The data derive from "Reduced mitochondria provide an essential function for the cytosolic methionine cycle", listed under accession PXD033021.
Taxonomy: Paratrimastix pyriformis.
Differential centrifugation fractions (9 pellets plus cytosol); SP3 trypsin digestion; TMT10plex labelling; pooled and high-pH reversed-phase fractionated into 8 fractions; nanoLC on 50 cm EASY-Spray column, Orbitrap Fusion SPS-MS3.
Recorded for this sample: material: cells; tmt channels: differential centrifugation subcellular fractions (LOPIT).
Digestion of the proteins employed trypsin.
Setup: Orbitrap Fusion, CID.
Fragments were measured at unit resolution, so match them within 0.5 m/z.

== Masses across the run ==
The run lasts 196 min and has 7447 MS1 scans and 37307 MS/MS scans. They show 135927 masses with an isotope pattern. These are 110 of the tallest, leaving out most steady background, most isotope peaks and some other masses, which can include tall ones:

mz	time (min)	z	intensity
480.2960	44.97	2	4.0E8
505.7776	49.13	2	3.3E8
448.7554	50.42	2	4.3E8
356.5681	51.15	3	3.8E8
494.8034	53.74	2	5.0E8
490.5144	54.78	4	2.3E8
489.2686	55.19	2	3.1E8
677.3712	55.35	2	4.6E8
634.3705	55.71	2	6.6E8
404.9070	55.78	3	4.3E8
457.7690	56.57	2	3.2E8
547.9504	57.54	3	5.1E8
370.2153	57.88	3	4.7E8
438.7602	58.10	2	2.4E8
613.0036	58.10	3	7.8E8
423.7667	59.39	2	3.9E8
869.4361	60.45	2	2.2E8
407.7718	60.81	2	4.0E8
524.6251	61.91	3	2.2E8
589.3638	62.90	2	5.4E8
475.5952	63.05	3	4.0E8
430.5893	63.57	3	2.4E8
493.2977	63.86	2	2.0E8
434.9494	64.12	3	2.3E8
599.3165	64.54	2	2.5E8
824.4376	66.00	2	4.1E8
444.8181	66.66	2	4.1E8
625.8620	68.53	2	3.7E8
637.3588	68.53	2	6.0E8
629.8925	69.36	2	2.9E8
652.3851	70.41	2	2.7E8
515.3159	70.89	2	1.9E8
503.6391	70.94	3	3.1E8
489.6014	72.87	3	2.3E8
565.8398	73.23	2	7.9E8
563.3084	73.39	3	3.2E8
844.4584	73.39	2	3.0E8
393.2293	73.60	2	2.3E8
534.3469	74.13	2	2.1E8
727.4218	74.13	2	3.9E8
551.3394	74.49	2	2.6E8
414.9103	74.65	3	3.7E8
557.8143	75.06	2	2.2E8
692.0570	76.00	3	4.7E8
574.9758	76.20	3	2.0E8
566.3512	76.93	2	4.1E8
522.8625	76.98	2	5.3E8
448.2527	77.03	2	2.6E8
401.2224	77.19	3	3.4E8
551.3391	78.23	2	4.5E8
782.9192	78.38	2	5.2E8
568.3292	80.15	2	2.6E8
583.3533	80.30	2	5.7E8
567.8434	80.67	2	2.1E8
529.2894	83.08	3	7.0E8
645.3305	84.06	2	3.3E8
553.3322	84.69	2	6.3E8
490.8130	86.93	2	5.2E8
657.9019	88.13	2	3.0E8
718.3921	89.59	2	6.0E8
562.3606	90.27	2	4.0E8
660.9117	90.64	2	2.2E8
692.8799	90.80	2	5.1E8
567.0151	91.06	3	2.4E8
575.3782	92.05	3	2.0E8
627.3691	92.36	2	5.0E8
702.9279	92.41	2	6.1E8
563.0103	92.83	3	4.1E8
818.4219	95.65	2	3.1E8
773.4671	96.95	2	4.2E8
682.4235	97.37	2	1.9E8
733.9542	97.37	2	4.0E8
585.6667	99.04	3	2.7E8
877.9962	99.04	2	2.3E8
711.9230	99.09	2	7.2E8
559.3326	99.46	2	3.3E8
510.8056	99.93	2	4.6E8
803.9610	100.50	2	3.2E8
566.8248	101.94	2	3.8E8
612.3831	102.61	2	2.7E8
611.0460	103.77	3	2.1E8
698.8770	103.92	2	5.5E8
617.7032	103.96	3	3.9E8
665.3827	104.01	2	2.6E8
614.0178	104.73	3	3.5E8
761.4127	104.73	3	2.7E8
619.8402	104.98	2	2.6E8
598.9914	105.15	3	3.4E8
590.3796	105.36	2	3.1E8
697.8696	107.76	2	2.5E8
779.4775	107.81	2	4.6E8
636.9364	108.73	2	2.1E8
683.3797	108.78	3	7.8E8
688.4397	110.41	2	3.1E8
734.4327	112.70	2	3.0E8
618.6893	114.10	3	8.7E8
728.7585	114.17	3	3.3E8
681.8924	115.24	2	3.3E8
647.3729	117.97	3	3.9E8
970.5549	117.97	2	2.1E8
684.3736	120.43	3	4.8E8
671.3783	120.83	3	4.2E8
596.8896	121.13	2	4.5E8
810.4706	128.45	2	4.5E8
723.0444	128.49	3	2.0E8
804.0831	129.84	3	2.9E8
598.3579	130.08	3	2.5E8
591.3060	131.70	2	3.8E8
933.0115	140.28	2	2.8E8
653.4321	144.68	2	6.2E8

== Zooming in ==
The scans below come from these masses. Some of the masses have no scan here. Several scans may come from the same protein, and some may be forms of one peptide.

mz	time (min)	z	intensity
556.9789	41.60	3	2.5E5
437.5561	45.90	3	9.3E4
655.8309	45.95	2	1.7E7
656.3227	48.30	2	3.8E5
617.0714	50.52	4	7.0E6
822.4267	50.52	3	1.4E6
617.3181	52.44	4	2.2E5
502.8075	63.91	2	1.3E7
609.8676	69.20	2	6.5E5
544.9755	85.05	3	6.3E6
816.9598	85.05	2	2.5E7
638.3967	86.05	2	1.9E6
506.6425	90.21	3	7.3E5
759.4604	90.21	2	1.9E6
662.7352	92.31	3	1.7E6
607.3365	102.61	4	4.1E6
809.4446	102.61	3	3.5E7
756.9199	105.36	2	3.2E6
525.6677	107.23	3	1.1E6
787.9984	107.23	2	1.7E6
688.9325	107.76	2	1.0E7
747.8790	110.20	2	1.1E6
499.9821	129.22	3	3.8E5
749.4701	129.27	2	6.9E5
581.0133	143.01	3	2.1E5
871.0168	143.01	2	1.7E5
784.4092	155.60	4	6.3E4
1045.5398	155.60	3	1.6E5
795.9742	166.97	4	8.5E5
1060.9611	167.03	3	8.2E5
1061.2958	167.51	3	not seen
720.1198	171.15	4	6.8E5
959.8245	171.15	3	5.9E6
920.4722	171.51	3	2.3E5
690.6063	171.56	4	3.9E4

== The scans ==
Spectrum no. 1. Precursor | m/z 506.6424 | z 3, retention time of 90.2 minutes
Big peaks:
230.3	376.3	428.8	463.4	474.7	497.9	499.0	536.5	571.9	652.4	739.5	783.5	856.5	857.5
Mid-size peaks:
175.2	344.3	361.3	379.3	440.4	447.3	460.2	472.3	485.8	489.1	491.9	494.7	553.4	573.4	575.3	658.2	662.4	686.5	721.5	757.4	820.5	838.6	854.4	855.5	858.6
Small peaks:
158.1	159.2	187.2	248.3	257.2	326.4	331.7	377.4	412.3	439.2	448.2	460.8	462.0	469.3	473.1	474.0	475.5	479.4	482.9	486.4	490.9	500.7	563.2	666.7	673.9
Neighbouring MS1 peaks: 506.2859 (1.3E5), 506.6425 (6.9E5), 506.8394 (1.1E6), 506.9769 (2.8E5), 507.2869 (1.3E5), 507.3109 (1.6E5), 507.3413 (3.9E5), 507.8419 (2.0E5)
Labelled peaks:
y1	376.3
y2	447.3
y4	575.3
y5	662.4
y5^2	331.7
b4	658.2
b5	757.4
b5^2	379.3
b6	856.5
b6^2	428.8
b7^2	472.3
b9^2	536.5
b10^2	571.9
y3-H2O	486.4
b6-H2O	838.6
b7-H2O^2	463.4
b8-H2O^2	499.0
y1+i	377.4
y2+i	448.2
Call: (tmt)-TPVMVVSAGAK(tmt)
P(correct): 99%

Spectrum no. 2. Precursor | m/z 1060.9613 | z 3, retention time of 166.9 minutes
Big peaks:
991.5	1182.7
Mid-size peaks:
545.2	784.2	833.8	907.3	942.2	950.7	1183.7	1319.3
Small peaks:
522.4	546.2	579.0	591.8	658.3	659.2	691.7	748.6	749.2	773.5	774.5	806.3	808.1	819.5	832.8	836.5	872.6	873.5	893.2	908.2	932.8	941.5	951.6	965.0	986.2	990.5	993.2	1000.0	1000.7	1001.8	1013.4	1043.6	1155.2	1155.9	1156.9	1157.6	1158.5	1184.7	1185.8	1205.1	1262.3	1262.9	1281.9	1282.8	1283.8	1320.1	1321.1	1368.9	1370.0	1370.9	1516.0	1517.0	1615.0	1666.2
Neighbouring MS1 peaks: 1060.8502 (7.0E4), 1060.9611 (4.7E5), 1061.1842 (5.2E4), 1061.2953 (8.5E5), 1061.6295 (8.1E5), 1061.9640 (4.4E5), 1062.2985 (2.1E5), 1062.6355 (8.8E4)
Labelled peaks:
y5	545.2
y6	658.3
y7	773.5
y8	872.6
y11	1182.7
y12	1281.9
y13	1368.9
y14	1516.0
y15	1615.0
b6	1156.9
b6^2	579.0
b9^2	748.6
b10^2	784.2
b11^2	833.8
b12^2	907.3
b13^2	950.7
b17^2	1155.2
b18^2	1205.1
b19^2	1262.3
b20^2	1319.3
b14-H2O^2	991.5
y5+i	546.2
y6+i	659.2
y7+i	774.5
y8+i	873.5
y11+i	1183.7
y12+i	1282.8
y13+i	1370.0
y14+i	1517.0
Call: (tmt)-K(tmt)TLEILPELAVFSVPNVVDIPTATR
P(correct): 99%

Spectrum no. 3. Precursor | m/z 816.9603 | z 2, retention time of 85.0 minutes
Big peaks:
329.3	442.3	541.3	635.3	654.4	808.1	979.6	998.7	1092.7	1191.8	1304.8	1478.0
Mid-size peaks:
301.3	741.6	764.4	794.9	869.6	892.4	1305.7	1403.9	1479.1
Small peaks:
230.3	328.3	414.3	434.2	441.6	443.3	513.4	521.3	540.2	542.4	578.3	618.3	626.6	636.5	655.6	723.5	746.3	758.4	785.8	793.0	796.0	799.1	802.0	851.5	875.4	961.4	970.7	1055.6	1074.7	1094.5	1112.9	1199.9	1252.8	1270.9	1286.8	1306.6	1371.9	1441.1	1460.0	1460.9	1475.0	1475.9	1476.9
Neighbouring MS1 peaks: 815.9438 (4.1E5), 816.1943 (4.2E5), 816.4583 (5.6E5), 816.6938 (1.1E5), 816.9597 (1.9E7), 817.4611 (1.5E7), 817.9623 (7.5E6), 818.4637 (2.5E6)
Labelled peaks:
y4	434.2
y5	521.3
y6	578.3
y7	635.3
y8	764.4
y9	892.4
y10	979.6
y11	1092.7
y12	1191.8
y13	1304.8
b1	329.3
b2	442.3
b3	541.3
b4	654.4
b5	741.6
b6	869.6
b7	998.7
b8	1055.6
b9	1112.9
b10	1199.9
b11	1270.9
b12	1371.9
y7-NH3	618.3
y8-H2O	746.3
y9-NH3	875.4
y10-H2O	961.4
y11-H2O	1074.7
y13-H2O	1286.8
b5-H2O	723.5
b6-H2O	851.5
b9-H2O	1094.5
b11-H2O	1252.8
a1	301.3
a2	414.3
a3	513.4
a4	626.6
a7	970.7
p-H2O^2	808.1
b2+i	443.3
b3+i	542.4
b4+i	655.6
y13+i	1305.7
Call: (tmt)-VLVLSQEGGSATSR
P(correct): 99%

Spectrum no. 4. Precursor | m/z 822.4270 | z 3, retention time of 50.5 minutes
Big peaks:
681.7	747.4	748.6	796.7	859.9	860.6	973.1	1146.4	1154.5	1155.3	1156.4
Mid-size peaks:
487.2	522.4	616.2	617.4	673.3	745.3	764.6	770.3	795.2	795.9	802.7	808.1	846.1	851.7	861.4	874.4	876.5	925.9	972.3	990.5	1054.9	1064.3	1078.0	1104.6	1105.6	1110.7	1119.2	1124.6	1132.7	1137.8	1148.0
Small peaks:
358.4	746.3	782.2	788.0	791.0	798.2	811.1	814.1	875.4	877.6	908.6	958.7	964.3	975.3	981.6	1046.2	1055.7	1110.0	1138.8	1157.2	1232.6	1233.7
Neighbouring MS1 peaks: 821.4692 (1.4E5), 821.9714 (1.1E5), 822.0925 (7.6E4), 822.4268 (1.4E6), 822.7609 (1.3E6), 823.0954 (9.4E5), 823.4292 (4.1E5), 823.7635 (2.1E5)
Labelled peaks:
y4	522.4
y6	747.4
y7	876.5
y8	1233.7
y9^2	681.7
y11^2	796.7
y13^2	925.9
y14^2	990.5
y15^2	1054.9
b2	487.2
b4	745.3
b5	874.4
b6	975.3
b7	1104.6
b8	1232.6
b9^2	795.9
b10^2	859.9
b11^2	908.6
b12^2	972.3
b14^2	1078.0
b15^2	1146.4
b15^3	764.6
b4+i	746.3
y6+i	748.6
b5+i	875.4
y7+i	877.6
b7+i	1105.6
Call: (tmt)-QEEEETEQK(tmt)EPQPLHR
P(correct): 99%

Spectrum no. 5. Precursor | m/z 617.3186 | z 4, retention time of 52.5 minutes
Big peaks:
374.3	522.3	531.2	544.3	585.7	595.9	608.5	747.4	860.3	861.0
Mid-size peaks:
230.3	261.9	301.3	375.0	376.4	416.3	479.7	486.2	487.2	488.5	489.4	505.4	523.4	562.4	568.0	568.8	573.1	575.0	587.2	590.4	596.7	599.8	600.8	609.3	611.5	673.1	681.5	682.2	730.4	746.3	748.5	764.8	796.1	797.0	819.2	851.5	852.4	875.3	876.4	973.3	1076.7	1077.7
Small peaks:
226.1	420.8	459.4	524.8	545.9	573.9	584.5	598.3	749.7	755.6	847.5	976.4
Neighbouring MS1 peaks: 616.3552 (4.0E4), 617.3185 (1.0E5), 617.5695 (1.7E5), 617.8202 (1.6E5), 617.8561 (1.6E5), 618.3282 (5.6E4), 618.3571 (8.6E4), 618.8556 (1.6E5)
Relative to scan 4, the neutral mass is about 0.99 Da heavier. Recurring here: that scan's b9^2, b10^2, y4, y6, y7 and y9^2.
Labelled peaks:
y4	522.3
y4^2	261.9
y6	747.4
y6^2	374.3
y7	876.4
y9^2	681.5
y11^3	531.2
y12^2	861.0
b4	746.3
b5	875.3
b6	976.4
b9^2	796.1
b10^2	860.3
y6-NH3	730.4
b10-H2O^2	851.5
b8-H2O^2 or y8-H2O^2	608.5
y4+i	523.4
y6+i	748.5
Call: (tmt)-Q(deam)EEEETEQK(tmt)EPQPLHR
P(correct): 85%

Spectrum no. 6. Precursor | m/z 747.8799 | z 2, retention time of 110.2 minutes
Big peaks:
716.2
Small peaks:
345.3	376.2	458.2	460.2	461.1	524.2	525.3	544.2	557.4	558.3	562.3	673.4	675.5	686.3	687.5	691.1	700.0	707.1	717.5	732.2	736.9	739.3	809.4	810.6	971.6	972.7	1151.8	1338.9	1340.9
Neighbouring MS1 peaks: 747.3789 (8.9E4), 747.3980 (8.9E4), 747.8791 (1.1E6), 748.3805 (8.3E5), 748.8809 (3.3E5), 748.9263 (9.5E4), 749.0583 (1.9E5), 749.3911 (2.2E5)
Labelled peaks:
y4	524.2
b1	345.3
b3	557.4
b4	686.3
b7	971.6
y4+i	525.3
Call: (tmt)-DLVEGLDM(ox)AMR
P(correct): 50%
Close rivals: (tmt)-DLVEGLDMAM(ox)R (confidence 40%)
The peaks do not settle the modification site.

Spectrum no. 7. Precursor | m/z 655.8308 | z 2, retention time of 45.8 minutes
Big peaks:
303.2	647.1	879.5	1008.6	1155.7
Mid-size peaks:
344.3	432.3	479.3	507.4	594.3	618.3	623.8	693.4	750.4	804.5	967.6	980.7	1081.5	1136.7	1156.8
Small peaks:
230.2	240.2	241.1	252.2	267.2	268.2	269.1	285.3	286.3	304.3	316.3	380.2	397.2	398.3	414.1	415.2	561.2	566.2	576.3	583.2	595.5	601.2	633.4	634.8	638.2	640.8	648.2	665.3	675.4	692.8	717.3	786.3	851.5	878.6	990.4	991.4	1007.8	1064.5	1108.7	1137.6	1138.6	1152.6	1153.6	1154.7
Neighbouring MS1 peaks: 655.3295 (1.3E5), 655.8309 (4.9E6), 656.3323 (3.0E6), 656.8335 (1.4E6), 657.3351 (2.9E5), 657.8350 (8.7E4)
Labelled peaks:
y2	303.2
y3	432.3
y4	561.2
y5	618.3
y7	804.5
y8	967.6
b1	344.3
b2	507.4
b3	594.3
b4	693.4
b5	750.4
b6	879.5
b7	1008.6
b8	1136.7
y2-H2O	285.3
y2-NH3	286.3
y7-H2O	786.3
b3-H2O	576.3
b4-H2O	675.4
b7-H2O	990.4
b7-NH3	991.4
a1	316.3
a2	479.3
a6	851.5
p-H2O^2	647.1
b3+i	595.5
b8+i	1137.6
Call: (tmt)-NYSVGEEQR
P(correct): 99%

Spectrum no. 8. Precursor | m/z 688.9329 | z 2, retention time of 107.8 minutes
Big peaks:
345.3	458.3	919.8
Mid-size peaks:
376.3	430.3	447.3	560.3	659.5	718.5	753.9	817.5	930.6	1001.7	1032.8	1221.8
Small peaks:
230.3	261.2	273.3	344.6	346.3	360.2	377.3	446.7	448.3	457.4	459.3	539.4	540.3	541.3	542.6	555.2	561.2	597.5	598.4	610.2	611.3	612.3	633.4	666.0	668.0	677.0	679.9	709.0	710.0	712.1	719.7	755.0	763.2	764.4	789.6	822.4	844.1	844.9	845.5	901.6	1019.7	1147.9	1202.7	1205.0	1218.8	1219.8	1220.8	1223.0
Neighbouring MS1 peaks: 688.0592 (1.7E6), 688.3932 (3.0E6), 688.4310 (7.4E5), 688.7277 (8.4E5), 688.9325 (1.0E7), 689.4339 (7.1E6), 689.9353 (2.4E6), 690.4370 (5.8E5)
Labelled peaks:
y1	376.3
y2	447.3
y3	560.3
y4	659.5
y5	822.4
y6	919.8
y7	1032.8
b1	345.3
b2	458.3
b4	718.5
b5	817.5
b6	930.6
b7	1001.7
a5	789.6
a2 or y2-NH3	430.3
p-H2O^2	679.9
y1+i	377.3
y2+i	448.3
b2+i	459.3
y3+i	561.2
Call: (tmt)-DLPYVIAK(tmt)
P(correct): 99%

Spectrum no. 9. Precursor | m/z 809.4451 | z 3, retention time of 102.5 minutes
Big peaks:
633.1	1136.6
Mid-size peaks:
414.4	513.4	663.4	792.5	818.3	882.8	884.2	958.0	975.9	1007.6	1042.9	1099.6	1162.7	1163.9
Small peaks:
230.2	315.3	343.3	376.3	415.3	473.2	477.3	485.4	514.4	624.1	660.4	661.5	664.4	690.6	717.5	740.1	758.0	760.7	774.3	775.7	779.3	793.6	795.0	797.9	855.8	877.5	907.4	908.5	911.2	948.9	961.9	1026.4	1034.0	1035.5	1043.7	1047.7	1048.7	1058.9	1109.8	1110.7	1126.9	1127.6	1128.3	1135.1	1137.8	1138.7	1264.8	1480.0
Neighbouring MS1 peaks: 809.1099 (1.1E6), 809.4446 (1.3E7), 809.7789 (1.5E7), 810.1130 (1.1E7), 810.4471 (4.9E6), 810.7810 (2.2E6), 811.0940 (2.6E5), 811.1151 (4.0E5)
Labelled peaks:
y1	376.3
y2	477.3
y4	663.4
y5	792.5
y6	907.4
y7	1264.8
y7^2	633.1
y8^2	690.6
y9^2	740.1
y10^2	775.7
y12^2	884.2
y13^2	958.0
y15^2	1042.9
b1	343.3
b2	414.4
b3	513.4
b4	660.4
b5	717.5
b6	877.5
b8	1047.7
b9	1162.7
b10^2	760.7
b11^2	818.3
b12^2	882.8
b13^2	911.2
b14^2	975.9
a1	315.3
a3	485.4
b2+i	415.3
b3+i	514.4
b4+i	661.5
y4+i	664.4
y5+i	793.6
y6+i	908.5
b8+i	1048.7
Call: (tmt)-LAVFGC(cam)AVDK(tmt)DEGETK(tmt)
P(correct): 99%

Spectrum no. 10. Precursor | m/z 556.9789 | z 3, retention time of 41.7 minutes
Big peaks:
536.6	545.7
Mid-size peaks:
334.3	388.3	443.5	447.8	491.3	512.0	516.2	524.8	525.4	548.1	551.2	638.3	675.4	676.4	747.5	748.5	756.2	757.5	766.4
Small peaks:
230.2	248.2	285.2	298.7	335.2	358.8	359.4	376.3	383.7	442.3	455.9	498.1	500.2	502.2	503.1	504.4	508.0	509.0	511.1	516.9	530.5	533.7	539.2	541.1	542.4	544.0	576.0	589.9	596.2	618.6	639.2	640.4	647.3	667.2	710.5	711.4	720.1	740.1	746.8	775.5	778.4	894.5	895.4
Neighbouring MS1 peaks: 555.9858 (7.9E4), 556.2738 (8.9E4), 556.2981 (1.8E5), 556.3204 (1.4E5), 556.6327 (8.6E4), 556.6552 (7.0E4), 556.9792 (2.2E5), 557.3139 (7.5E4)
Labelled peaks:
y1	376.3
y2	491.3
y3	638.3
y4	775.5
y4^2	388.3
y6^2	502.2
b3	596.2
b4	667.2
b4^2	334.3
b5	766.4
b5^2	383.7
b6	894.5
b6^2	447.8
b7^2	516.2
b8^2	589.9
b9^2	647.3
b5-H2O	748.5
p-H2O^3	551.2
y3+i	639.2
Call: (tmt)-TQHAVQHFDK(tmt)
P(correct): 99%

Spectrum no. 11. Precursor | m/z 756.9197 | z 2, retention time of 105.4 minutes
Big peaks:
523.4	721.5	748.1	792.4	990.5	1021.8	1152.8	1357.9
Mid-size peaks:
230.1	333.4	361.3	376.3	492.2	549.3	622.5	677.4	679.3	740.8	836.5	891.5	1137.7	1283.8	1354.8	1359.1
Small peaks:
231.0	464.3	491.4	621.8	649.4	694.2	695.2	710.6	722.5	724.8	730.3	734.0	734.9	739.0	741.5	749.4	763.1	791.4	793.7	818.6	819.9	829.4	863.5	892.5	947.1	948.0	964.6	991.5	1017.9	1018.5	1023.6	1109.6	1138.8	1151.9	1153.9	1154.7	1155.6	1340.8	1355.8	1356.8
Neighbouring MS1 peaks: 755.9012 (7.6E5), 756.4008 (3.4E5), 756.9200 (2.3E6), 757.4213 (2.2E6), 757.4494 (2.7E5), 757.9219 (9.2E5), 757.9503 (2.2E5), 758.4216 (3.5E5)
Labelled peaks:
y1	376.3
y2	523.4
y3	622.5
y4	721.5
y5	836.5
y6	964.6
y7	1021.8
y8	1152.8
b2	492.2
b3	549.3
b4	677.4
b5	792.4
b6	891.5
b7	990.5
b8	1137.7
y5-H2O	818.6
a1	333.4
a2	464.3
a4	649.4
a6	863.5
a8	1109.6
b1 or y4^2	361.3
p-H2O^2	748.1
y4+i	722.5
b6+i	892.5
b7+i	991.5
b8+i	1138.8
y8+i	1153.9
Call: (tmt)-MMGQDVVFK(tmt)
P(correct): 99%

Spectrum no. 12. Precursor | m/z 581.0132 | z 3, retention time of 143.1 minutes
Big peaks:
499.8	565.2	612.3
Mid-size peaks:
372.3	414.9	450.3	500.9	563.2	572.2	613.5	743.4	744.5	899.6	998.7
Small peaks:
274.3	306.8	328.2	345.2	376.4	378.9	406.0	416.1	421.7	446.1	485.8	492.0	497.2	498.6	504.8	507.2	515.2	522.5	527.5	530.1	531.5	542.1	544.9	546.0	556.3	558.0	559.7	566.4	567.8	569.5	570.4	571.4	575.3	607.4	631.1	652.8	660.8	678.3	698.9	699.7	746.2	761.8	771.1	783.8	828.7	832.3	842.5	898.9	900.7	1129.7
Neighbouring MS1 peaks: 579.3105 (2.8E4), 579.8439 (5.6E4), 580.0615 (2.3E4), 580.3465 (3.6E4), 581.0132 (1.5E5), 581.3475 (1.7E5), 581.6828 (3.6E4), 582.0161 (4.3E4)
Labelled peaks:
y2	274.3
y3	345.2
y6	612.3
y6^2	306.8
y7	743.4
y7^2	372.3
y8	842.5
y8^2	421.7
y10^2	485.8
b6^2	414.9
b7	899.6
b7^2	450.3
b8	998.7
b8^2	499.8
b9	1129.7
b9^2	565.2
b14^2	783.8
y6+i	613.5
y7+i	744.5
b7+i	900.7
Call: (tmt)-VTLDLGAVMPVAAVR
P(correct): 99%

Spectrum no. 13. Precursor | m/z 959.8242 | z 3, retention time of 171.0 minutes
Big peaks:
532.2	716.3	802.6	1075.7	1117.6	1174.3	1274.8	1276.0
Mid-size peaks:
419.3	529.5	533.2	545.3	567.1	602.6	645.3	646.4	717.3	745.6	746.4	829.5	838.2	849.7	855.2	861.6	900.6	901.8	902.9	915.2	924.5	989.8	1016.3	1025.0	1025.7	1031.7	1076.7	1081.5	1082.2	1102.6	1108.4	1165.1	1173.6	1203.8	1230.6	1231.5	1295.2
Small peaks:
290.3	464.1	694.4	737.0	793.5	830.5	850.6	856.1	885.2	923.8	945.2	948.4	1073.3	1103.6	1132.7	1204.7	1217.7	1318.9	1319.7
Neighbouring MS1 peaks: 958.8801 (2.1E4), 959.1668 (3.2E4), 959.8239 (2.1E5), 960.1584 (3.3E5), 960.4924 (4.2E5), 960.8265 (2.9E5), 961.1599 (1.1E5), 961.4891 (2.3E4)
Labelled peaks:
y2	290.3
y3	419.3
y4	532.2
y5	645.3
y6	716.3
y7	829.5
y8	900.6
y9	1031.7
y10	1102.6
y11	1217.7
y12	1274.8
y13^2	694.4
y18^2	901.8
b3	545.3
b6	861.6
b8	1075.7
b9	1132.7
b10	1203.8
b11	1318.9
b13^2	745.6
b17^2	923.8
b20^2	1081.5
y4+i	533.2
y6+i	717.3
b8+i	1076.7
y10+i	1103.6
b10+i	1204.7
Call: (tmt)-LMATNTTLGADNGIGDAMALAILEDR via the M+1 peak
P(correct): 90%

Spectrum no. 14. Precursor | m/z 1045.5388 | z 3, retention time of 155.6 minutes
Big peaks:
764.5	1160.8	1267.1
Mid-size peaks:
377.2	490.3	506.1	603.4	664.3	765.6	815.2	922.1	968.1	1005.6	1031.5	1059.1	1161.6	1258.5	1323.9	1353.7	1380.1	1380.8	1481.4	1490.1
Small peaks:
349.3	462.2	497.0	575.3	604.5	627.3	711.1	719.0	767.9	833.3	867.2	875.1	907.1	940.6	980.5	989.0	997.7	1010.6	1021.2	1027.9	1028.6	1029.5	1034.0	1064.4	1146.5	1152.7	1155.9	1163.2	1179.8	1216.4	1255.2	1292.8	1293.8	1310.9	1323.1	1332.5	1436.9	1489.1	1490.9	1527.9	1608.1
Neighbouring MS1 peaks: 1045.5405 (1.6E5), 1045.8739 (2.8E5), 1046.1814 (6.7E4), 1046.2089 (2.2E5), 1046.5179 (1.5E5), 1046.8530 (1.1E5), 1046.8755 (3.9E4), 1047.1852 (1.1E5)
Labelled peaks:
y5	627.3
y8	1010.6
y8^2	506.1
y11^2	664.3
y13	1527.9
y13^2	764.5
y16^2	922.1
y20^2	1160.8
y23^2	1323.1
y24^2	1380.1
b1	377.2
b2	490.3
b3	603.4
b9	1292.8
b16^2	1005.6
b8-NH3	1146.5
a1	349.3
a2	462.2
a3	575.3
b3+i	604.5
b9+i	1293.8
Call: (tmt)-FLIPDNYAESLDAEMADQVRPILER
P(correct): 90%

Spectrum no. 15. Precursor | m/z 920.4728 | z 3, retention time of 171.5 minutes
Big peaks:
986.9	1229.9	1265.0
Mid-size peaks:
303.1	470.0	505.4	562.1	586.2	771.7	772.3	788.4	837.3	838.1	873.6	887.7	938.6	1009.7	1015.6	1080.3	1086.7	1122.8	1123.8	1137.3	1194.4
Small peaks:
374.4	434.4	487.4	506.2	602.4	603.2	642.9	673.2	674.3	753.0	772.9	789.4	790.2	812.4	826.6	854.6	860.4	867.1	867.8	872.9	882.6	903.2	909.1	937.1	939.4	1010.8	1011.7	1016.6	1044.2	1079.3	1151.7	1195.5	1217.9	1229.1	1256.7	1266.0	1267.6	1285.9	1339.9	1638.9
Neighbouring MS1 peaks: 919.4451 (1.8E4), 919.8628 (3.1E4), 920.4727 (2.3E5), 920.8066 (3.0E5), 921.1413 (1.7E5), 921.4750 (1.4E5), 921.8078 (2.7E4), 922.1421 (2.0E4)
Labelled peaks:
y3	303.1
y4	374.4
y5	487.4
y6	602.4
y8	788.4
y9	887.7
y10	1015.6
y11	1086.7
y12	1217.9
b5	586.2
b8^2	434.4
b9	938.6
b9^2	470.0
b10	1009.7
b10^2	505.4
b11	1122.8
b11^2	562.1
b12	1285.9
b14^2	772.3
b15^2	837.3
b17^2	937.1
b18^2	986.9
b19^2	1044.2
b21^2	1137.3
b24^2	1265.0
y16-H2O^2	867.1
y8+i	789.4
b9+i	939.4
b10+i	1010.8
y10+i	1016.6
b11+i	1123.8
Call: (tmt)-AGGGNPALAAIYQEMAQVDADLAAGR
P(correct): 99%

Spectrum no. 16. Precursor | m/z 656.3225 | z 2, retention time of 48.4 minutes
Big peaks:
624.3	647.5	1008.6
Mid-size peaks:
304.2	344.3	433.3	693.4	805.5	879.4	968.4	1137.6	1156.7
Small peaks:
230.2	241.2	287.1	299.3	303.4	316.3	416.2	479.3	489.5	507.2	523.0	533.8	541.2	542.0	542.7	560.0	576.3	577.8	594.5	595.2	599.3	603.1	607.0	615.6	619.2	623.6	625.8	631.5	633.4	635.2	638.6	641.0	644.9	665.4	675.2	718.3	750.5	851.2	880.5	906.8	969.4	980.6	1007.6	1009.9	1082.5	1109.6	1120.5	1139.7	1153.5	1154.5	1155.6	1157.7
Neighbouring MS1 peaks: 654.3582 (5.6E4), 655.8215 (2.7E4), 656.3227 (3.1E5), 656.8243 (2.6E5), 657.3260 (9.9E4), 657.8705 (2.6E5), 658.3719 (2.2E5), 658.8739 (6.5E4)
Against scan 7, this peptide measures about 0.98 Da heavier. The peaks in common include that scan's b1, b2, b3, b4, b5, b6 and b7.
Labelled peaks:
y2	304.2
y3	433.3
y5	619.2
y6	718.3
y7	805.5
y8	968.4
b1	344.3
b2	507.2
b3	594.5
b4	693.4
b5	750.5
b6	879.4
b7	1008.6
b8	1137.6
y2-NH3	287.1
y3-NH3	416.2
b3-H2O	576.3
b8-NH3	1120.5
a1	316.3
a2	479.3
a4	665.4
a7	980.6
a8	1109.6
p-H2O^2	647.5
b6+i	880.5
y8+i	969.4
Call: (tmt)-NYSVGEEQ(deam)R
P(correct): 99%

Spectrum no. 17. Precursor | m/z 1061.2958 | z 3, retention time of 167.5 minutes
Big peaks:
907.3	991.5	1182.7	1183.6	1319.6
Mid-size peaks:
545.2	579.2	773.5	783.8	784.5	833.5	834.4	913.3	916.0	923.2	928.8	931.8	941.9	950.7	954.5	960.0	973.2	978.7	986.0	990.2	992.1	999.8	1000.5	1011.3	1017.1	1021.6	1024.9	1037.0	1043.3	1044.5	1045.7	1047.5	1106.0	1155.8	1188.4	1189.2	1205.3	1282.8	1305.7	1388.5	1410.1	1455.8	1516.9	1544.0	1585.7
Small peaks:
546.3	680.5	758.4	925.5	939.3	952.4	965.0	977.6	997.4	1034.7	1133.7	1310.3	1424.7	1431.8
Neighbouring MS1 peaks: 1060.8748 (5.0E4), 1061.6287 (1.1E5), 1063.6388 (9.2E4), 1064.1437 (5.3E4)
Compared with scan 2, this peptide measures about 1.00 Da heavier. Recurring here: scan 2's b6^2, b11^2, b12^2, b13^2, b18^2, b20^2 and y5.
Labelled peaks:
y5	545.2
y12	1282.8
y14	1516.9
y18^2	965.0
b6^2	579.2
b11^2	833.5
b12^2	907.3
b13^2	950.7
b14^2	1000.5
b16^2	1106.0
b17^2	1155.8
b18^2	1205.3
b20^2	1319.6
y9-NH3	954.5
b20-H2O^2	1310.3
y7 or a3	773.5
b10^2 or b3-NH3	784.5
b14-H2O^2 or b14-NH3^2	991.5
y5+i	546.3
Call: (tmt)-K(tmt)TLEILPELAVFSVPN(deam)VVDIPTATR
P(correct): 55%
Close rivals: (tmt)-K(tmt)TLEILPELAVFSVPNVVDIPTATR via the M+1 peak (confidence 5%)
The 1 Da shift has two readings: isotope or deamidation.

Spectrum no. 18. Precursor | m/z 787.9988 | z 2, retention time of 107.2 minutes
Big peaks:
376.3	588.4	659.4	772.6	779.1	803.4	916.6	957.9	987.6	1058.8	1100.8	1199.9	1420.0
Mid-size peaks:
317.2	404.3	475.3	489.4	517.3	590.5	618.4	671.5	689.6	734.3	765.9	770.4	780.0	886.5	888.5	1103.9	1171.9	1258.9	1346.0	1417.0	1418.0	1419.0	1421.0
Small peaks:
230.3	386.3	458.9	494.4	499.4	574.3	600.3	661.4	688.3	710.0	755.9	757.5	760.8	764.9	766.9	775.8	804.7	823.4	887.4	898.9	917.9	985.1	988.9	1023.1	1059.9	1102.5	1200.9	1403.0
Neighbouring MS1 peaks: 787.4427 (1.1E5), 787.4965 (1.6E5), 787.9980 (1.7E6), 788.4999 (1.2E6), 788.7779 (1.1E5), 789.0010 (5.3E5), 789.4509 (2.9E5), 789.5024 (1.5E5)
Labelled peaks:
y2	475.3
y3	588.4
y4	659.4
y5	772.6
y6	886.5
y8	1058.8
y9	1171.9
y10	1258.9
b1	317.2
b2	404.3
b3	517.3
b4	618.4
b5	689.6
b6	803.4
b7	916.6
b8	987.6
b10	1199.9
b2-H2O	386.3
b3-H2O	499.4
b4-H2O	600.3
b5-H2O	671.5
a3	489.4
a4	590.5
a5	661.4
y1 or a2	376.3
p-H2O^2	779.1
y6+i	887.4
y8+i	1059.9
b10+i	1200.9
Call: (tmt)-SSLTANIALVK(tmt)
P(correct): 99%

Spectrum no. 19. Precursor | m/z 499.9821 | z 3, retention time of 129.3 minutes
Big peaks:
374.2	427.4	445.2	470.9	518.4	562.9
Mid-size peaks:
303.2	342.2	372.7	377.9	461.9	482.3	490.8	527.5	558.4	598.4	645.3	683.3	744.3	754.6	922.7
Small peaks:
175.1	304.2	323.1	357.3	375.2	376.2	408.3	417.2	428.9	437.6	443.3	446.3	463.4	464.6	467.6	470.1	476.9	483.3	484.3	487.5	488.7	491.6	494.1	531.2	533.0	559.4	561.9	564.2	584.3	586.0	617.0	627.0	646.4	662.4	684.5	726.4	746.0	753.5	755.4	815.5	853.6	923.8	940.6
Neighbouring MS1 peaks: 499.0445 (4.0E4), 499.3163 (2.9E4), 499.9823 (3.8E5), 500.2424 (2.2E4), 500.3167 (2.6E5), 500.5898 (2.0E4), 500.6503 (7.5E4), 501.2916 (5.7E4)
Labelled peaks:
y1	175.1
y2	303.2
y3	374.2
y4	445.2
y5	558.4
y6	645.3
y7	744.3
y7^2	372.7
y8	815.5
y8^2	408.3
b4	584.3
b5	683.3
b5^2	342.2
b6	754.6
b6^2	377.9
b7	853.6
b7^2	427.4
b8	940.6
b8^2	470.9
b9^2	527.5
b10^2	562.9
b11^2	598.4
b8-H2O	922.7
b8-H2O^2	461.9
b9-H2O^2	518.4
a3	443.3
y3+i	375.2
y4+i	446.3
y5+i	559.4
y6+i	646.4
b6+i	755.4
b8-H2O+i	923.8
Call: (tmt)-LGALVAVSLAAQR
P(correct): 99%

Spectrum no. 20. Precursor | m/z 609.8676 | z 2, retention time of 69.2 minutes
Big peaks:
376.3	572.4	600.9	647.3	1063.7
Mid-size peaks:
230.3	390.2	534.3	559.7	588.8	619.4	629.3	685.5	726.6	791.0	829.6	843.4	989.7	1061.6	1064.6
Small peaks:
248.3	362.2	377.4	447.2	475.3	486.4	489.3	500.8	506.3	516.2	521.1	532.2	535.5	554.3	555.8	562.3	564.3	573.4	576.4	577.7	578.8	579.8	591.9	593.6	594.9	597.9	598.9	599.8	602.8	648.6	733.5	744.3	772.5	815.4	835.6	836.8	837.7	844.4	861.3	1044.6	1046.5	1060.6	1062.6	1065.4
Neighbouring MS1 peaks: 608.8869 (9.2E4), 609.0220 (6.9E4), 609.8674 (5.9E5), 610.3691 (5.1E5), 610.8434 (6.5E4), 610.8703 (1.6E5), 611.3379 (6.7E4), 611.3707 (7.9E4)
Labelled peaks:
y1	376.3
y2	475.3
y3	572.4
y4	685.5
y5	772.5
y6	829.6
b1	390.2
b2	447.2
b3	534.3
b4	647.3
b5	744.3
b6	843.4
y3-H2O	554.3
b3-H2O	516.2
b4-H2O	629.3
a1	362.2
a3	506.3
p-H2O^2	600.9
y1+i	377.4
y3+i	573.4
b6+i	844.4
Call: (tmt)-C(cam)GSLPVK(tmt)
P(correct): 99%

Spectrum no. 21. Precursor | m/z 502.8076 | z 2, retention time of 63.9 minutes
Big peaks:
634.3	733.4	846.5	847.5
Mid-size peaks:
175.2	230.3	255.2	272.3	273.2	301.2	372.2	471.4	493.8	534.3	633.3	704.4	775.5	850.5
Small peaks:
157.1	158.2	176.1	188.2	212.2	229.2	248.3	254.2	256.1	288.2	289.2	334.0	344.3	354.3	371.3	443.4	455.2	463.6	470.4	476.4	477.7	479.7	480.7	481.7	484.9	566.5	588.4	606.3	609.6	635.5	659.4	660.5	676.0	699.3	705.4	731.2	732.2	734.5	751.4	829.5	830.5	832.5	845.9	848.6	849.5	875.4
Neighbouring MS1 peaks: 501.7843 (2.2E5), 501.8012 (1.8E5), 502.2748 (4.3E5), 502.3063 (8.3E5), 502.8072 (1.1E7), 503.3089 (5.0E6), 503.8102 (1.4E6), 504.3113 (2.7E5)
Labelled peaks:
y1	175.2
y2	272.3
y3	371.3
y4	534.3
y5	633.3
y6	704.4
b1	301.2
b2	372.2
b3	471.4
b4	634.3
b5	733.4
b6	830.5
y1-NH3	158.2
y2-NH3	255.2
a2	344.3
a3	443.4
a4	606.3
p-H2O^2	493.8
b4+i	635.5
y6+i	705.4
b5+i	734.5
Call: (tmt)-AAVYVPR
P(correct): 99%

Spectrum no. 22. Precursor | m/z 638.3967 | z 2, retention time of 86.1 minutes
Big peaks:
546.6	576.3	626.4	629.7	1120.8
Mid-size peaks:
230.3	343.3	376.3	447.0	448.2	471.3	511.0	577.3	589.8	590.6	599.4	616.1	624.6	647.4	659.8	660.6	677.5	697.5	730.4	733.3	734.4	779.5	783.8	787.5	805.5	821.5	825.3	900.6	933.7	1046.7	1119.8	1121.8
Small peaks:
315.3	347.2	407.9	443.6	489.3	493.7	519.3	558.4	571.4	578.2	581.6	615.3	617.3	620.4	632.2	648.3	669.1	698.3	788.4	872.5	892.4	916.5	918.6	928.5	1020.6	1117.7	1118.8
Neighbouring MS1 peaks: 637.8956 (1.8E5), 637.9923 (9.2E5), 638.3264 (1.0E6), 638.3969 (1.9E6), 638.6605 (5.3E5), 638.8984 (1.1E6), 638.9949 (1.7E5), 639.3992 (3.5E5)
Labelled peaks:
y1	376.3
y2	489.3
y3	546.6
y4	677.5
y5	805.5
y6	933.7
b1	343.3
b2	471.3
b3	599.4
b4	730.4
b5	787.5
b6	900.6
y6-NH3	916.5
a1	315.3
a3	571.4
a6	872.5
p-H2O^2	629.7
Call: (tmt)-LQQMGIK(tmt)
P(correct): 99%

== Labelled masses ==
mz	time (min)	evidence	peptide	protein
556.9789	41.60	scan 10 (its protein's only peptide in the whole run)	(tmt)-TQHAVQHFDK(tmt)	Uncharacterized protein (A0ABQ8USX7) (rests on one peptide)
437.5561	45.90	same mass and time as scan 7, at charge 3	(tmt)-NYSVGEEQR	CCT-theta (A0ABQ8UNA1)
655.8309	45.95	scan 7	(tmt)-NYSVGEEQR	CCT-theta (A0ABQ8UNA1)
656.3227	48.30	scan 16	(tmt)-NYSVGEEQ(deam)R	CCT-theta (A0ABQ8UNA1)
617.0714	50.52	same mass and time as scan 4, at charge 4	(tmt)-QEEEETEQK(tmt)EPQPLHR	Uncharacterized protein (A0ABQ8UL78)
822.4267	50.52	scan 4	(tmt)-QEEEETEQK(tmt)EPQPLHR	Uncharacterized protein (A0ABQ8UL78)
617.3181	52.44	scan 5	(tmt)-Q(deam)EEEETEQK(tmt)EPQPLHR	Uncharacterized protein (A0ABQ8UL78)
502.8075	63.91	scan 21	(tmt)-AAVYVPR	Uncharacterized protein (A0ABQ8UL78)
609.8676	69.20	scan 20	(tmt)-C(cam)GSLPVK(tmt)	Vesicle-fusing ATPase (A0ABQ8UGM4)
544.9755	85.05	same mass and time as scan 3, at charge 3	(tmt)-VLVLSQEGGSATSR	CCT-theta (A0ABQ8UNA1)
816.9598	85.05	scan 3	(tmt)-VLVLSQEGGSATSR	CCT-theta (A0ABQ8UNA1)
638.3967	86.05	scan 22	(tmt)-LQQMGIK(tmt)	Vesicle-fusing ATPase (A0ABQ8UGM4)
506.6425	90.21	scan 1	(tmt)-TPVMVVSAGAK(tmt)	Pseudouridine-5'-phosphate glycosidase (A0ABQ8UQF5)
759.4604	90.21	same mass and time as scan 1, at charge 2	(tmt)-TPVMVVSAGAK(tmt)	Pseudouridine-5'-phosphate glycosidase (A0ABQ8UQF5)
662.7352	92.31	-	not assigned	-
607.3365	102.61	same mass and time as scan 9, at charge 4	(tmt)-LAVFGC(cam)AVDK(tmt)DEGETK(tmt)	CCT-theta (A0ABQ8UNA1)
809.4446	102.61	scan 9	(tmt)-LAVFGC(cam)AVDK(tmt)DEGETK(tmt)	CCT-theta (A0ABQ8UNA1)
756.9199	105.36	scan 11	(tmt)-MMGQDVVFK(tmt)	CCT-theta (A0ABQ8UNA1)
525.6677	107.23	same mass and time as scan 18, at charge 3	(tmt)-SSLTANIALVK(tmt)	Pseudouridine-5'-phosphate glycosidase (A0ABQ8UQF5)
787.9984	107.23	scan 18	(tmt)-SSLTANIALVK(tmt)	Pseudouridine-5'-phosphate glycosidase (A0ABQ8UQF5)
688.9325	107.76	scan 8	(tmt)-DLPYVIAK(tmt)	Pseudouridine-5'-phosphate glycosidase (A0ABQ8UQF5)
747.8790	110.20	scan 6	(tmt)-DLVEGLDM(ox)AMR (site uncertain)	CCT-theta (A0ABQ8UNA1)
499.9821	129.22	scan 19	(tmt)-LGALVAVSLAAQR	Pseudouridine-5'-phosphate glycosidase (A0ABQ8UQF5)
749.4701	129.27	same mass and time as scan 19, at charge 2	(tmt)-LGALVAVSLAAQR	Pseudouridine-5'-phosphate glycosidase (A0ABQ8UQF5)
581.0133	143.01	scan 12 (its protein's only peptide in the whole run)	(tmt)-VTLDLGAVMPVAAVR	Uncharacterized protein (A0ABQ8UD11) (rests on one peptide)
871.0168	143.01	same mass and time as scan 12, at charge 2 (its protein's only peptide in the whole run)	(tmt)-VTLDLGAVMPVAAVR	Uncharacterized protein (A0ABQ8UD11) (rests on one peptide)
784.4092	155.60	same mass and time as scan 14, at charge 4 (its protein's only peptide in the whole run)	(tmt)-FLIPDNYAESLDAEMADQVRPILER	Uncharacterized protein (A0ABQ8UF98) (rests on one peptide)
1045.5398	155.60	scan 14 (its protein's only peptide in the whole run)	(tmt)-FLIPDNYAESLDAEMADQVRPILER	Uncharacterized protein (A0ABQ8UF98) (rests on one peptide)
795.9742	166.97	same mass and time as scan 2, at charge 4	(tmt)-K(tmt)TLEILPELAVFSVPNVVDIPTATR	CCT-theta (A0ABQ8UNA1)
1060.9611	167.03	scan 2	(tmt)-K(tmt)TLEILPELAVFSVPNVVDIPTATR	CCT-theta (A0ABQ8UNA1)
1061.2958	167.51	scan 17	(tmt)-K(tmt)TLEILPELAVFSVPN(deam)VVDIPTATR (uncertain)	CCT-theta (A0ABQ8UNA1), if the peptide is right
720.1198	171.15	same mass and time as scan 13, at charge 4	(tmt)-LMATNTTLGADNGIGDAMALAILEDR via the M+1 peak	Aminoacyl-histidine dipeptidase (A0ABQ8UIW2)
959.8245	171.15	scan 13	(tmt)-LMATNTTLGADNGIGDAMALAILEDR via the M+1 peak	Aminoacyl-histidine dipeptidase (A0ABQ8UIW2)
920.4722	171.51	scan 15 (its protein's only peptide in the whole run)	(tmt)-AGGGNPALAAIYQEMAQVDADLAAGR	Kinesin-like protein (A0ABQ8UA72) (rests on one peptide)
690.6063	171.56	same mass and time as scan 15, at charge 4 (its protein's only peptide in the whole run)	(tmt)-AGGGNPALAAIYQEMAQVDADLAAGR	Kinesin-like protein (A0ABQ8UA72) (rests on one peptide)

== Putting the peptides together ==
- Scans 1, 8, 18 and 19: 4 peptides of Pseudouridine-5'-phosphate glycosidase (PAPYR_4163, A0ABQ8UQF5). These scans cover residues 93-100, 151-161, 279-289 and 294-306 of its 313 residues.
- Scans 2, 3, 6, 7, 9, 11 and 16: 6 peptides of CCT-theta (PAPYR_2880, A0ABQ8UNA1). These scans cover residues 11-19, 115-150, 228-243, 256-264 and 349-362 of its 535 residues. Scan 17 may belong here too.
- Scans 4, 5 and 21: 2 peptides of Uncharacterized protein (PAPYR_4028, A0ABQ8UL78). These scans cover residues 203-209 and 253-268 of its 306 residues.
- Scans 20 and 22: 2 peptides of Vesicle-fusing ATPase (PAPYR_7015, A0ABQ8UGM4). These scans cover residues 242-248 and 794-800 of its 845 residues.